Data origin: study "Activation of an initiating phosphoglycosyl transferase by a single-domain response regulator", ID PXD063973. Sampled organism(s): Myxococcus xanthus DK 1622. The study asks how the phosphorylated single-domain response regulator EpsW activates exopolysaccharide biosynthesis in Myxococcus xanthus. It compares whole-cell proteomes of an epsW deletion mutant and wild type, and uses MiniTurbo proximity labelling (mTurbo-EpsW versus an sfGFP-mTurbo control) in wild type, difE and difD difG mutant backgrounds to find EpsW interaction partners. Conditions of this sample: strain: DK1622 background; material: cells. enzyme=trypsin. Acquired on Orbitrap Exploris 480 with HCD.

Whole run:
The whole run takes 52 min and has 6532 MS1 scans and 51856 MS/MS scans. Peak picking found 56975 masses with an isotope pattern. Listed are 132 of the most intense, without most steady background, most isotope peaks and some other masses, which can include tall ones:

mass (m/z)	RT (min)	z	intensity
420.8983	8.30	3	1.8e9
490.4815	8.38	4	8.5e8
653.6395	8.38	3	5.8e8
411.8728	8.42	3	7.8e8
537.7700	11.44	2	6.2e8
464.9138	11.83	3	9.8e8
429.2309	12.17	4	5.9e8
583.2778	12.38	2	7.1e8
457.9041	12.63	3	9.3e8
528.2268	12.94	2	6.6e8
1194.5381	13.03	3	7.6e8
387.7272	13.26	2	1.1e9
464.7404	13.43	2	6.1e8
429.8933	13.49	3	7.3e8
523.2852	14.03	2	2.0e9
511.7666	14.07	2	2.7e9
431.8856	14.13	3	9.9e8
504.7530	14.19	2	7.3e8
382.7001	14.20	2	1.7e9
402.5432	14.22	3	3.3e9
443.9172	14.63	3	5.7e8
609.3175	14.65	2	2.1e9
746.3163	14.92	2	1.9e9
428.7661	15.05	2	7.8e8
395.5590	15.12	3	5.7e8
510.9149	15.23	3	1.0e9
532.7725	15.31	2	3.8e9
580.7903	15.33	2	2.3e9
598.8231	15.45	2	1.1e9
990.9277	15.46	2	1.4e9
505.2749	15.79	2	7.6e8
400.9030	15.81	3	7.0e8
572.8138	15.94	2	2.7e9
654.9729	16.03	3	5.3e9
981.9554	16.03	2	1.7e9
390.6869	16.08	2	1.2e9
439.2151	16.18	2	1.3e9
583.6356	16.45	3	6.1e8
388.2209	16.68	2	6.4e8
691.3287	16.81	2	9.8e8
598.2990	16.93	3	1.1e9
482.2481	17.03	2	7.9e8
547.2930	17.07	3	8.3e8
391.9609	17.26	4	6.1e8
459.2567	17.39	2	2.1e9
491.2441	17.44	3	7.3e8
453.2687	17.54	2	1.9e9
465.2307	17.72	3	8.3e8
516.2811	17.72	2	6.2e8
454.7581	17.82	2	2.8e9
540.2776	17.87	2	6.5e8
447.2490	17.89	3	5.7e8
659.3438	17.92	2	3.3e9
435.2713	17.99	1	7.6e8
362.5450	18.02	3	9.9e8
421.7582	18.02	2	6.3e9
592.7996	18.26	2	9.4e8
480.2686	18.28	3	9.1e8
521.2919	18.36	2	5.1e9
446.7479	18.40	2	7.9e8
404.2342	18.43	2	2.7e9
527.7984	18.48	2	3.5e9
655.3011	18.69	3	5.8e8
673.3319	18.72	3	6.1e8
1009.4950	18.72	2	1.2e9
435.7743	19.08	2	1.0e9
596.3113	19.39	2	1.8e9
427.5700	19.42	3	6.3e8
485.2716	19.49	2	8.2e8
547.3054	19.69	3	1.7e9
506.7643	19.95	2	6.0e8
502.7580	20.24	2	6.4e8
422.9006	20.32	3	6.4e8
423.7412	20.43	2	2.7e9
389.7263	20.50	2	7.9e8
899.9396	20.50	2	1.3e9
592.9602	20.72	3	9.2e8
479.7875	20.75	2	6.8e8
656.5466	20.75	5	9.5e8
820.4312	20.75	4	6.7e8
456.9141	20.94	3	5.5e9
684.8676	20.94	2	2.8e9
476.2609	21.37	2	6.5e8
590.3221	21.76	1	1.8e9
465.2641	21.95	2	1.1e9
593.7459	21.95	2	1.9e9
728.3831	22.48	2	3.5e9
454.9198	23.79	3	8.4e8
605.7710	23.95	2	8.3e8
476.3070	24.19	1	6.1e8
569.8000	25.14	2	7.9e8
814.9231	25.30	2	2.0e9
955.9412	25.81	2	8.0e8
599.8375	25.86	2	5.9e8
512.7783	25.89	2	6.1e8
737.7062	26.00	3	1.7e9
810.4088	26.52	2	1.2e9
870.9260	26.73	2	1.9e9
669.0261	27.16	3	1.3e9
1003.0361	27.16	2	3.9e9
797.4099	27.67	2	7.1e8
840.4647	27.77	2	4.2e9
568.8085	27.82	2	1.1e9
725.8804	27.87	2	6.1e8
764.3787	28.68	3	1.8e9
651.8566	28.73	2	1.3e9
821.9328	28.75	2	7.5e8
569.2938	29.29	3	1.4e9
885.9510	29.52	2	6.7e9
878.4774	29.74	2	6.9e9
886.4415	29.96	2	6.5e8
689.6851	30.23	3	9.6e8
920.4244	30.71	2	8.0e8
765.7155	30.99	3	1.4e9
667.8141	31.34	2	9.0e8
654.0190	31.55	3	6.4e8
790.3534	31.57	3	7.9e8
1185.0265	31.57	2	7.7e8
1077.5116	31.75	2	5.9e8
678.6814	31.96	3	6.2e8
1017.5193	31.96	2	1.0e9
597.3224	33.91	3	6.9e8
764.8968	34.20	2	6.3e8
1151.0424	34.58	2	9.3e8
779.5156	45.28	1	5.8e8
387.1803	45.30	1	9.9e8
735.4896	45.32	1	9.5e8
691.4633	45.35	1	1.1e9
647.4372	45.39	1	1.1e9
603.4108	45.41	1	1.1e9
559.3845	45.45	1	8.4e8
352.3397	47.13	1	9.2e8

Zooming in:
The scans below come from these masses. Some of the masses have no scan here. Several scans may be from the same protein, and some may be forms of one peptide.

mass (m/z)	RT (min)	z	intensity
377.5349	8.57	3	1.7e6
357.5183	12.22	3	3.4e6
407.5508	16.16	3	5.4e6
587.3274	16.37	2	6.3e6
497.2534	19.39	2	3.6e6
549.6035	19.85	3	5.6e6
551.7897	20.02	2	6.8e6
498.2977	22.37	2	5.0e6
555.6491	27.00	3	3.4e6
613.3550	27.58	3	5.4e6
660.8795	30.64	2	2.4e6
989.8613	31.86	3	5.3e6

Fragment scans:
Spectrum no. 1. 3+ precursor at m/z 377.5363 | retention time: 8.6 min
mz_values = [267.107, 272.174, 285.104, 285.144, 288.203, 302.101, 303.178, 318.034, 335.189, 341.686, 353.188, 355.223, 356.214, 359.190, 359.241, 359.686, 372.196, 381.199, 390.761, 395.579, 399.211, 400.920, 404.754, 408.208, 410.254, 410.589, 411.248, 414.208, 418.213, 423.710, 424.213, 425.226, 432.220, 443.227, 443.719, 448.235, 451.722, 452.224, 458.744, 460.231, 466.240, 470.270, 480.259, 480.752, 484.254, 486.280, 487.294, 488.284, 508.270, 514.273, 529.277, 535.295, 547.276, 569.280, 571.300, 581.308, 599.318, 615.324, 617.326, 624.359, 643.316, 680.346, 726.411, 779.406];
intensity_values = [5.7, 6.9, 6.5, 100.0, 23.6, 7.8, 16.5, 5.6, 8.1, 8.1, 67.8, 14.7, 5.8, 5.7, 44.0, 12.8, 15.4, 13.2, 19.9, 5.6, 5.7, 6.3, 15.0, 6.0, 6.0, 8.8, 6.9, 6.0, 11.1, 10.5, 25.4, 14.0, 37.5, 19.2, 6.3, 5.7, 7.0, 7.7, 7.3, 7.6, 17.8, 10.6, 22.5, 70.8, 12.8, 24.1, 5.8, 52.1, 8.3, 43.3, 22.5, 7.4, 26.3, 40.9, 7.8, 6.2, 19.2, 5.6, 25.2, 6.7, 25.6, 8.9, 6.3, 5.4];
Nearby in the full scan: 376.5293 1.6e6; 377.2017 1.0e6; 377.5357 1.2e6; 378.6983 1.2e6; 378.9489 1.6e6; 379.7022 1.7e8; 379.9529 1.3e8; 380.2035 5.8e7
Ion assignments: 288.203: y(2) | 359.241: y(3) | 488.284: y(4) | 617.326: y(5) | 514.273: b(6) | 643.316: b(7) | 470.270: y(4)-H2O | 599.318: y(5)-H2O | 425.226: b(5)-H2O | 486.280: a(6) | 615.324: a(7)
ID: GRAGTAEEALR
Probability correct: 0.75
Source protein: Polyketide synthase type I (MXAN_4529, Q1D3S6), if the peptide is right

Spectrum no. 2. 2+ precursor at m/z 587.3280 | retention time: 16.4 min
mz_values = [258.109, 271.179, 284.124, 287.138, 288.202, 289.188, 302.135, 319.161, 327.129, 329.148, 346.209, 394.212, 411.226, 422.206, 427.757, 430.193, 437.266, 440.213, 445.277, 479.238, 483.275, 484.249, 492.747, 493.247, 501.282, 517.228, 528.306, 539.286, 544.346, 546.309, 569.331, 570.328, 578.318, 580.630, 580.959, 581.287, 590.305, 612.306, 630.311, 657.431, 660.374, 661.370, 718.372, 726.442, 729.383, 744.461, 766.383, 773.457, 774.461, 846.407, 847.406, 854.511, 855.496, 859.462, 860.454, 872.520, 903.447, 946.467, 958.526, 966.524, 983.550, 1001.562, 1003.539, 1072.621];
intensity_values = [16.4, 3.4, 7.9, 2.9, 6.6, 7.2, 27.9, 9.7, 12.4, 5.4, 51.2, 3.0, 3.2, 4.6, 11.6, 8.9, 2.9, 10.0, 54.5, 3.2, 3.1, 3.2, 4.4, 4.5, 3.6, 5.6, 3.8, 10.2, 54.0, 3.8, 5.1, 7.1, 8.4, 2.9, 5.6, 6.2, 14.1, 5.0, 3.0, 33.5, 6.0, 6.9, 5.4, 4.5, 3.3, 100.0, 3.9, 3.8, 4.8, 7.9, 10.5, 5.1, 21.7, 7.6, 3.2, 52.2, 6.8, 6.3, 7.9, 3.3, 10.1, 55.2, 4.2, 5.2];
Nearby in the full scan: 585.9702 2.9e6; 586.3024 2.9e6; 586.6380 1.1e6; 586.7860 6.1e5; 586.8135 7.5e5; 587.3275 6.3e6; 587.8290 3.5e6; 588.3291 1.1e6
Ion assignments: 289.188: y(3) | 346.209: y(4) | 445.277: y(5) | 544.346: y(6) | 657.431: y(7) | 744.461: y(8) | 872.520: y(9) | 1001.562: y(10) | 501.282: y(10)++ | 302.135: b(3) | 430.193: b(4) | 517.228: b(5) | 630.311: b(6) | 729.383: b(7) | 271.179: y(3)-H2O | 726.442: y(8)-H2O | 854.511: y(9)-H2O | 855.496: y(9)-NH3 | 427.757: y(9)-H2O++ | 983.550: y(10)-H2O | 284.124: b(3)-H2O | 612.306: b(6)-H2O | 578.318: parent-H2O++ | 258.109: internal EQ | 329.148: internal AEQ
ID: TAEQSLVVGAAK
Probability correct: 0.99
Source protein: Polyketide synthase type I (MXAN_4529, Q1D3S6)

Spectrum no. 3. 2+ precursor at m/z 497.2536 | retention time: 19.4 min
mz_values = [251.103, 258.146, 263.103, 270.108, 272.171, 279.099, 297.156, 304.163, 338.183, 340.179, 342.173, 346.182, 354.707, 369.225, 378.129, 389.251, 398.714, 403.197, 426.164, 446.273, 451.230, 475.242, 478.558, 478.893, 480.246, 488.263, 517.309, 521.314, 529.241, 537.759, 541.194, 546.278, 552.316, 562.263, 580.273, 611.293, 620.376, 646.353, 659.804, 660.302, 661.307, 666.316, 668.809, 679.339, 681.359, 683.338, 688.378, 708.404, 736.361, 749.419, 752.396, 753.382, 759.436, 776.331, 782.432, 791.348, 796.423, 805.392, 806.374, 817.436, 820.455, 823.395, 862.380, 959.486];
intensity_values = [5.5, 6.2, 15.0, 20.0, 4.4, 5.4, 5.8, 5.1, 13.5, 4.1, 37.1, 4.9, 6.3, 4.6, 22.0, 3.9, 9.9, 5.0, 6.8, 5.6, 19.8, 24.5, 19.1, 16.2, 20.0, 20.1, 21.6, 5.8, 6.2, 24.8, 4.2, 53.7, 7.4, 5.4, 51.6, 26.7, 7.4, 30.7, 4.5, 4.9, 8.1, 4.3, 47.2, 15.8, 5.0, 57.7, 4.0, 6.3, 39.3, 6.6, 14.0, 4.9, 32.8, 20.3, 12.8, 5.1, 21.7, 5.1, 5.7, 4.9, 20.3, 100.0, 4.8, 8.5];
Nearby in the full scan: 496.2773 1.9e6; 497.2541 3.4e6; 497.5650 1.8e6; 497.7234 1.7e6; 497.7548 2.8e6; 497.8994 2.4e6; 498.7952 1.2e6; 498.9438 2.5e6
Ion assignments: 304.163: y(2) | 451.230: y(3) | 580.273: y(4) | 679.339: y(5) | 340.179: y(5)++ | 736.361: y(6) | 823.395: y(7) | 258.146: b(3) | 562.263: y(4)-H2O | 805.392: y(7)-H2O | 806.374: y(7)-NH3 | 403.197: y(7)-H2O++ | 297.156: b(4)-H2O
ID: GLSGVEFER
Probability correct: 0.99
Source protein: Polyketide synthase type I (MXAN_4529, Q1D3S6)

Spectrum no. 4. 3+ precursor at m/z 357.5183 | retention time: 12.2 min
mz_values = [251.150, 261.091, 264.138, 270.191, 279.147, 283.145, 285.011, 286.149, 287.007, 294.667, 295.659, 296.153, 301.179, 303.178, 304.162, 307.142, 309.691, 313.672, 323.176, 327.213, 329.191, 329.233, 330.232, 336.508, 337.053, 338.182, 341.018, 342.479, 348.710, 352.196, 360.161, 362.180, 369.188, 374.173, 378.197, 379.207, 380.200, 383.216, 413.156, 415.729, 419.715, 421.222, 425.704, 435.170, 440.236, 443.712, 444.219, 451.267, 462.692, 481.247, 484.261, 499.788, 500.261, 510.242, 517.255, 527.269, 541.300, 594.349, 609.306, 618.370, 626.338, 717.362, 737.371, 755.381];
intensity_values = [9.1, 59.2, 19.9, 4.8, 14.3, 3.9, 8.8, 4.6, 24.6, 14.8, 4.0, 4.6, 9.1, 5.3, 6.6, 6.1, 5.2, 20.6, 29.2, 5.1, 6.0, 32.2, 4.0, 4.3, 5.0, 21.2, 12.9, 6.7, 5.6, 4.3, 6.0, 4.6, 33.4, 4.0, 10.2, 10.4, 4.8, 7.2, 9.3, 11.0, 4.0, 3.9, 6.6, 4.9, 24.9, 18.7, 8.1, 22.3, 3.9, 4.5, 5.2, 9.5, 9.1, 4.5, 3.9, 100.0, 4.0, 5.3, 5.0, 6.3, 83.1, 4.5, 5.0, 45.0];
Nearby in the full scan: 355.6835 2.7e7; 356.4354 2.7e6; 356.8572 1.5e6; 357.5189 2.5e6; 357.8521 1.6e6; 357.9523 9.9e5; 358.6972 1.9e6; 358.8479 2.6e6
Ion assignments: 383.216: y(3) | 440.236: y(4) | 527.269: y(5) | 264.138: y(5)++ | 626.338: y(6) | 313.672: y(6)++ | 755.381: y(7) | 378.197: y(7)++ | 443.712: y(8)++ | 500.261: y(9)++ | 510.242: y(5)-NH3 | 609.306: y(6)-NH3 | 737.371: y(7)-H2O | 369.188: y(7)-H2O++ | 261.091: internal ME | 360.161: internal MEV | 374.173: internal LME
ID: ALMEVSGHAR
Probability correct: 0.99
Source protein: Polyketide synthase type I (MXAN_4529, Q1D3S6)

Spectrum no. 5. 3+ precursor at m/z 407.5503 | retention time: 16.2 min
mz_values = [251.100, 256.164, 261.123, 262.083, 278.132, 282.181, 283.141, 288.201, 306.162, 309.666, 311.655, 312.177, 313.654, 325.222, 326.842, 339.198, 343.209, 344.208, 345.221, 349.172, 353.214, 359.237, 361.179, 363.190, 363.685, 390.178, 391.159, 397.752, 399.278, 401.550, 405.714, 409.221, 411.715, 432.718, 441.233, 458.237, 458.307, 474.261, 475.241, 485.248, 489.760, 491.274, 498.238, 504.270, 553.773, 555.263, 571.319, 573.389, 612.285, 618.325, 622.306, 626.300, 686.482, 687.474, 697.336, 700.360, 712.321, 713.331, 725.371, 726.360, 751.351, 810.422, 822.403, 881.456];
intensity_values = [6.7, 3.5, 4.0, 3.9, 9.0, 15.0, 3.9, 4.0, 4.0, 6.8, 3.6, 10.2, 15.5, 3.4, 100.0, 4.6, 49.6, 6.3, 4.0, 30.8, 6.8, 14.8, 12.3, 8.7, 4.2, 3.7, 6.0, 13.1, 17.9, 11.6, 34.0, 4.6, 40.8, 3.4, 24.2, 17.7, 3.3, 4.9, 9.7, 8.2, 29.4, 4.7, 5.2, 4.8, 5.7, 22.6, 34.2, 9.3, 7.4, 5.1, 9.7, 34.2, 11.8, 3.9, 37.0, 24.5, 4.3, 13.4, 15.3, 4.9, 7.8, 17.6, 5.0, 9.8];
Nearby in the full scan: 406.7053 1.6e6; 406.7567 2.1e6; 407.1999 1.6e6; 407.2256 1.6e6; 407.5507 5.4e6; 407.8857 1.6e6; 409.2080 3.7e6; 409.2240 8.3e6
Ion assignments: 361.179: y(3) | 498.238: y(4) | 555.263: y(5) | 278.132: y(5)++ | 626.300: y(6) | 313.654: y(6)++ | 697.336: y(7) | 349.172: y(7)++ | 810.422: y(8) | 405.714: y(8)++ | 881.456: y(9) | 441.233: y(9)++ | 489.760: y(10)++ | 326.842: y(10)+++ | 432.718: y(9)-NH3++ | 401.550: parent-H2O+++ | 256.164: internal ALA | 282.181: internal LPA
ID: ELPALAAGHEGR
Probability correct: 0.99
Source protein: Polyketide synthase type I (MXAN_4529, Q1D3S6)

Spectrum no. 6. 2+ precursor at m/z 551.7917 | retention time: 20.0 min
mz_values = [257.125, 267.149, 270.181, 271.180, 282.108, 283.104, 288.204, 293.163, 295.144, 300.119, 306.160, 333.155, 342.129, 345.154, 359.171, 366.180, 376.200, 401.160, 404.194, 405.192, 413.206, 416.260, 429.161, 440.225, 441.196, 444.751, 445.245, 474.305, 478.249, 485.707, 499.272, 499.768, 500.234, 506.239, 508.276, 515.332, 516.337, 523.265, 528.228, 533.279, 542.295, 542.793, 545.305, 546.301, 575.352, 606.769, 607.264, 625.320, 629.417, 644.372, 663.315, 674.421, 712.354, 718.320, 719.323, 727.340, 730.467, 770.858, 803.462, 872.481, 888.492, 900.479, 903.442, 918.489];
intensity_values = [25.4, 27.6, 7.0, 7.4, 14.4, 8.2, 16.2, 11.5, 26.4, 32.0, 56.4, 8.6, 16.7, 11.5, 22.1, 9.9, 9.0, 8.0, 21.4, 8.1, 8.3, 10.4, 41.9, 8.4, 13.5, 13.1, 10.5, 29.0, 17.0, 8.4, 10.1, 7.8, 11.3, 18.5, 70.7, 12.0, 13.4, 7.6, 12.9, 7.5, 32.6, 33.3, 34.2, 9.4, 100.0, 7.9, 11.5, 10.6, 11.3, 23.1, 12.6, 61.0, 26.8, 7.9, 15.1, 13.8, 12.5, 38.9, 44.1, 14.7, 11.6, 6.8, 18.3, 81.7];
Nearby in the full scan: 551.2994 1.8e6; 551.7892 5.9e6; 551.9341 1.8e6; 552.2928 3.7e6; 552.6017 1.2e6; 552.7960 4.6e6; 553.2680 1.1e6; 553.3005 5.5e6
Ion assignments: 288.204: y(2) | 474.305: y(4) | 575.352: y(5) | 674.421: y(6) | 803.462: y(7) | 918.489: y(8) | 508.276: y(9)++ | 300.119: b(3) | 429.161: b(4) | 528.228: b(5) | 271.180: y(2)-NH3 | 900.479: y(8)-H2O | 499.272: y(9)-H2O++ | 282.108: b(3)-H2O | 500.234: a(5) | 342.129: internal PDE | 441.196: internal PDEV
ID: SPDEVTSVLR
Probability correct: 0.99
Source protein: Polyketide synthase type I (MXAN_4529, Q1D3S6)

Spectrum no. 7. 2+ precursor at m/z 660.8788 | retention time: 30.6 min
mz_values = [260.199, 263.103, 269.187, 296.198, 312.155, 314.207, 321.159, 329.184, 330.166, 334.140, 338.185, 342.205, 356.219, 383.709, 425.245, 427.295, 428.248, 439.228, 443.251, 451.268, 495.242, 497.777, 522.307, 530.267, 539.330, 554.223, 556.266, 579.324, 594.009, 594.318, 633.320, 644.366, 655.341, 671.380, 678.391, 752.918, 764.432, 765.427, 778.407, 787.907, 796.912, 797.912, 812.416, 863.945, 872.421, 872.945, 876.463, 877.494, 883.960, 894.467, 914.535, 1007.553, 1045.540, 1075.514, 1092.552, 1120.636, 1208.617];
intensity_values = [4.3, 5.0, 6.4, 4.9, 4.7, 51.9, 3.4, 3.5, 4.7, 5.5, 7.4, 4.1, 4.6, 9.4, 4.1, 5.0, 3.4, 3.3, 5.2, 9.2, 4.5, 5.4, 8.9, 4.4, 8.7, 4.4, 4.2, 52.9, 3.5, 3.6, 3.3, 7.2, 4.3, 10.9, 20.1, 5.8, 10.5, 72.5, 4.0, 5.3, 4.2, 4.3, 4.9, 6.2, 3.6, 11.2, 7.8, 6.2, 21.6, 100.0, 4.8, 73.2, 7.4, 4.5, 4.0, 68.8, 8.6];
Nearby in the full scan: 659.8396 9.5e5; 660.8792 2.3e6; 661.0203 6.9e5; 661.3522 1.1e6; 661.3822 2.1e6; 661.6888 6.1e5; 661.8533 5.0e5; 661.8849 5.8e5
Ion assignments: 338.185: y(2) | 451.268: y(3) | 522.307: y(4) | 579.324: y(5) | 678.391: y(6) | 765.427: y(7) | 894.467: y(8) | 1007.553: y(9) | 1120.636: y(10) | 314.207: b(3) | 427.295: b(4) | 321.159: y(2)-NH3 | 876.463: y(8)-H2O | 439.228: y(8)-NH3++ | 296.198: b(3)-H2O | 312.155: internal LES-H2O | 330.166: internal LES | 356.219: internal LLE | 443.251: internal LLES
ID: TVLLESVGALYR
Probability correct: 0.99
Source protein: Polyketide synthase type I (MXAN_4529, Q1D3S6)

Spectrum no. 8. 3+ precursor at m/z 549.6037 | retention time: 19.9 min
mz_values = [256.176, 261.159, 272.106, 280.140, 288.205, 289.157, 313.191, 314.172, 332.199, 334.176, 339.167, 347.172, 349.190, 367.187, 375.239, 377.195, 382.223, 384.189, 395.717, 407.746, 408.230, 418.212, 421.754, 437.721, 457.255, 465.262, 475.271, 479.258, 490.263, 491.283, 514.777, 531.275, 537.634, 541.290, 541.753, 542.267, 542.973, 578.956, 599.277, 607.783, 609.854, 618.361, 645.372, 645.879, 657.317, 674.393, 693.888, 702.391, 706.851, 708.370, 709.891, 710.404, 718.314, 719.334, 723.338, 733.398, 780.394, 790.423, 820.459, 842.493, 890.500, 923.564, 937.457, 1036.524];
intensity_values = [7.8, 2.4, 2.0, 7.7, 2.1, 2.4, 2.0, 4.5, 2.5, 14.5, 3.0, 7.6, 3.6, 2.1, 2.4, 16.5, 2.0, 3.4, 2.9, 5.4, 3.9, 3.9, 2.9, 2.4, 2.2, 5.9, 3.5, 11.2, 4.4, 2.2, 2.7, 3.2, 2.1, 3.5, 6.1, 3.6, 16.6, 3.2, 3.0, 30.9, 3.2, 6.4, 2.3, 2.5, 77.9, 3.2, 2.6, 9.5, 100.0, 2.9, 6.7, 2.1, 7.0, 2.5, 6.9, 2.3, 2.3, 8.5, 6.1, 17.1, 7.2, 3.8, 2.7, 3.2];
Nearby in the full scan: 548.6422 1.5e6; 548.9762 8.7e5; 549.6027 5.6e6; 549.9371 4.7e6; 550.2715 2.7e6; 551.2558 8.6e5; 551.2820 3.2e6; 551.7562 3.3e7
Ion assignments: 377.195: y(3) | 718.314: y(6) | 607.783: y(10)++ | 657.317: y(11)++ | 706.851: y(12)++ | 780.394: y(13)++ | 334.176: b(3) | 541.753: y(9)-NH3++ | 599.277: y(10)-NH3++ | 314.172: internal VVD | 382.223: internal PQR | 723.338: internal PQRPED
ID: SFVVDPQRPEDMAR
Probability correct: 0.99
Source protein: Polyketide synthase type I (MXAN_4529, Q1D3S6)

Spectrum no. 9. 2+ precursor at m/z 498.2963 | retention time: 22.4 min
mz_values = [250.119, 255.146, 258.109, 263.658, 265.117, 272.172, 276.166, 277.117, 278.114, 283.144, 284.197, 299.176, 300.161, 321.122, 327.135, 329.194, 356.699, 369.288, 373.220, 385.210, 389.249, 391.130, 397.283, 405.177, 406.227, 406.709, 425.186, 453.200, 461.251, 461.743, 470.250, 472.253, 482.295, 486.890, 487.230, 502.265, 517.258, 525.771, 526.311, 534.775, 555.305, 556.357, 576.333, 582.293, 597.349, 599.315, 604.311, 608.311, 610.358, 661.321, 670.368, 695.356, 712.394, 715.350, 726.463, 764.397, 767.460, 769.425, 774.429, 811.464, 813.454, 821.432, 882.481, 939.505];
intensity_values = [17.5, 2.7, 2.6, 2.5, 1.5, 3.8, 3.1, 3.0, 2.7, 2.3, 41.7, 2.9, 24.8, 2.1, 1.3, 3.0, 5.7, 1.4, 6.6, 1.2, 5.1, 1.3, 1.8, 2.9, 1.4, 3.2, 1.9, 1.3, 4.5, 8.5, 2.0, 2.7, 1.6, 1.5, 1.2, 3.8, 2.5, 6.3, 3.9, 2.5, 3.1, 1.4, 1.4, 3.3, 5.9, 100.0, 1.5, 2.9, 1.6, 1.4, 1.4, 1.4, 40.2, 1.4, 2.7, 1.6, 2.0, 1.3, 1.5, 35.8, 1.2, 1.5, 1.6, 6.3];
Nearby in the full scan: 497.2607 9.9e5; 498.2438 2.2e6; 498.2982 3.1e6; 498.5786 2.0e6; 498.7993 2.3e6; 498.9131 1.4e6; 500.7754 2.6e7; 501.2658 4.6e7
Ion assignments: 272.172: y(2) | 373.220: y(3) | 502.265: y(4) | 599.315: y(5) | 300.161: y(5)++ | 712.394: y(6) | 356.699: y(6)++ | 811.464: y(7) | 284.197: b(3) | 397.283: b(4) | 255.146: y(2)-NH3 | 582.293: y(5)-NH3 | 369.288: a(4)
ID: ALVLPETPR
Probability correct: 0.99
Source protein: Polyketide synthase type I (MXAN_4529, Q1D3S6)
Likely co-fragmented peptide: NYFEQVDAHLTR (3+), giving 276.166: y(2) | 278.114: b(2) | 389.249: y(3) | 425.186: b(3) | 526.311: y(4) | 597.349: y(5) | 939.505: y(8)

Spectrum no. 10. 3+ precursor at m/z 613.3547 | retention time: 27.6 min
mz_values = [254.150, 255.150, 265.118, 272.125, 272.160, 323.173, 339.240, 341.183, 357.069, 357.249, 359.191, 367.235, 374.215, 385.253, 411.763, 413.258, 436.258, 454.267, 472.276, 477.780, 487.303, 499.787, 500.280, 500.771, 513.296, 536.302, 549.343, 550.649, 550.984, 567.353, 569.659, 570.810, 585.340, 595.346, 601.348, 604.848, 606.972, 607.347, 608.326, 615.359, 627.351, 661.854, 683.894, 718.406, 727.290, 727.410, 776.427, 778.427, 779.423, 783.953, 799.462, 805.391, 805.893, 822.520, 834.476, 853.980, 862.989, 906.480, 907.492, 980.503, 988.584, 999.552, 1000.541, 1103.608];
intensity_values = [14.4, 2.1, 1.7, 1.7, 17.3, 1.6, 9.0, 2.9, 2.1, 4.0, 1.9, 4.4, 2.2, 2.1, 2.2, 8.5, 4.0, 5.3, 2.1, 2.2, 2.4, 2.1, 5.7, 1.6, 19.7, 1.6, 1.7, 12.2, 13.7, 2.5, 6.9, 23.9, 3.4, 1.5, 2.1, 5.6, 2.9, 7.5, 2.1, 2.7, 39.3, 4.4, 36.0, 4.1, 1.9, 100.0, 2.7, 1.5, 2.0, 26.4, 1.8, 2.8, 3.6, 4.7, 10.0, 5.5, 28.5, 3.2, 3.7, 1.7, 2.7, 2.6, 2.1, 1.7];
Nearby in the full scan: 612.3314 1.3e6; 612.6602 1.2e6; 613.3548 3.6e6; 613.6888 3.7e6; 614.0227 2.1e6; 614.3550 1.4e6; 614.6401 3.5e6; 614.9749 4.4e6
Ion assignments: 413.258: y(8)++ | 477.780: y(9)++ | 513.296: y(10)++ | 570.810: y(11)++ | 627.351: y(12)++ | 683.894: y(13)++ | 727.410: y(14)++ | 783.953: y(15)++ | 834.476: y(16)++ | 862.989: y(17)++ | 272.160: b(3) | 472.276: b(5) | 718.406: y(14)-H2O++ | 853.980: y(17)-H2O++ | 254.150: b(3)-H2O | 367.235: b(4)-H2O | 454.267: b(5)-H2O | 567.353: b(6)-H2O | 607.347: parent-H2O+++ | 359.191: internal GTLS
ID: LGTLSLLDAEGRPVAVAR
Probability correct: 0.99
Source protein: Polyketide synthase type I (MXAN_4529, Q1D3S6)

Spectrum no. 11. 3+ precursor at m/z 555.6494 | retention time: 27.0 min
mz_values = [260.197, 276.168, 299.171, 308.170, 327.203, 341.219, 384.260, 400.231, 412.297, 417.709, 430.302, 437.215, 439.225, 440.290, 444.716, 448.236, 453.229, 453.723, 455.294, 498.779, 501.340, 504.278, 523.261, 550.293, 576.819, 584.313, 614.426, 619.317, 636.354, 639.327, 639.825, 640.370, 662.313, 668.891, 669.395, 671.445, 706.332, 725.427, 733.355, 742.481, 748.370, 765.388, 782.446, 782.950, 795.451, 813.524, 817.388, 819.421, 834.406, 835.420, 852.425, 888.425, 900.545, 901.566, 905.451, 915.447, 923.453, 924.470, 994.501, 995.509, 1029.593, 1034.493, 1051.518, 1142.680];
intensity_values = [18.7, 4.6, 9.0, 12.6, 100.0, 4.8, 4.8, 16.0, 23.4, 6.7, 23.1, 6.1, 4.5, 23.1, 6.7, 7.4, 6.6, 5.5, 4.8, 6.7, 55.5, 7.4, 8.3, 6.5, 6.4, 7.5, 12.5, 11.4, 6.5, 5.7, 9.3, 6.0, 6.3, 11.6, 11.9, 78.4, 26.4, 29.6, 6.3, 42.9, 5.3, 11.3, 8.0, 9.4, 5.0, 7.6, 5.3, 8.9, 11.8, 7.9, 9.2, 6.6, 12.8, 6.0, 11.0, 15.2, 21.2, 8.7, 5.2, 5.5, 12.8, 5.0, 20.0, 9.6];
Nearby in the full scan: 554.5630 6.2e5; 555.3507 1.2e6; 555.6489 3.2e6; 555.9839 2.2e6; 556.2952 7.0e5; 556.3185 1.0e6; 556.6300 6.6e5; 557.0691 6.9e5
Ion assignments: 260.197: y(2) | 430.302: y(4) | 501.340: y(5) | 614.426: y(6) | 671.445: y(7) | 742.481: y(8) | 813.524: y(9) | 900.545: y(10) | 1029.593: y(11) | 1142.680: y(12) | 640.370: y(13)++ | 668.891: y(14)++ | 725.427: y(15)++ | 782.446: y(16)++ | 523.261: b(5) | 636.354: b(6) | 765.388: b(7) | 852.425: b(8) | 923.453: b(9) | 994.501: b(10) | 1051.518: b(11) | 619.317: b(6)-NH3 | 748.370: b(7)-NH3 | 834.406: b(8)-H2O | 417.709: b(8)-H2O++ | 905.451: b(9)-H2O | 453.229: b(9)-H2O++ | 453.723: b(9)-NH3++ | 1034.493: b(11)-NH3 | 299.171: internal GIAG | 308.170: internal IGH | 437.215: internal GHLE | 669.395: y(14)++ iso1 | 782.950: y(16)++ iso1 | 995.509: b(10) iso1
ID: TNIGHLESAAGIAGIIK
Probability correct: 0.99
Source protein: Polyketide synthase type I (MXAN_4529, Q1D3S6)

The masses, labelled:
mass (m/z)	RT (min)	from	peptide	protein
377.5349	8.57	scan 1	GRAGTAEEALR (uncertain)	Polyketide synthase type I (Q1D3S6), if the peptide is right
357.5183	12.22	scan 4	ALMEVSGHAR	Polyketide synthase type I (Q1D3S6)
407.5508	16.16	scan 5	ELPALAAGHEGR	Polyketide synthase type I (Q1D3S6)
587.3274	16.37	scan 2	TAEQSLVVGAAK	Polyketide synthase type I (Q1D3S6)
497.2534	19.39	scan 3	GLSGVEFER	Polyketide synthase type I (Q1D3S6)
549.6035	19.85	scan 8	SFVVDPQRPEDMAR	Polyketide synthase type I (Q1D3S6)
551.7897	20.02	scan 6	SPDEVTSVLR	Polyketide synthase type I (Q1D3S6)
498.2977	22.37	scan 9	ALVLPETPR	Polyketide synthase type I (Q1D3S6)
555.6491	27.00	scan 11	TNIGHLESAAGIAGIIK	Polyketide synthase type I (Q1D3S6)
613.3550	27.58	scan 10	LGTLSLLDAEGRPVAVAR	Polyketide synthase type I (Q1D3S6)
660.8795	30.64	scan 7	TVLLESVGALYR	Polyketide synthase type I (Q1D3S6)
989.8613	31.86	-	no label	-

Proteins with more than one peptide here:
- Scans 2, 3, 4, 5, 6, 7, 8, 9, 10 and 11: 10 peptides of Polyketide synthase type I (MXAN_4529, Q1D3S6). These scans cover residues 366-394, 865-876, 987-1004, 1181-1198, 1283-1296, 1300-1311, 1341-1350 and 1401-1410 of its 1862 residues. Scan 1 may belong here too.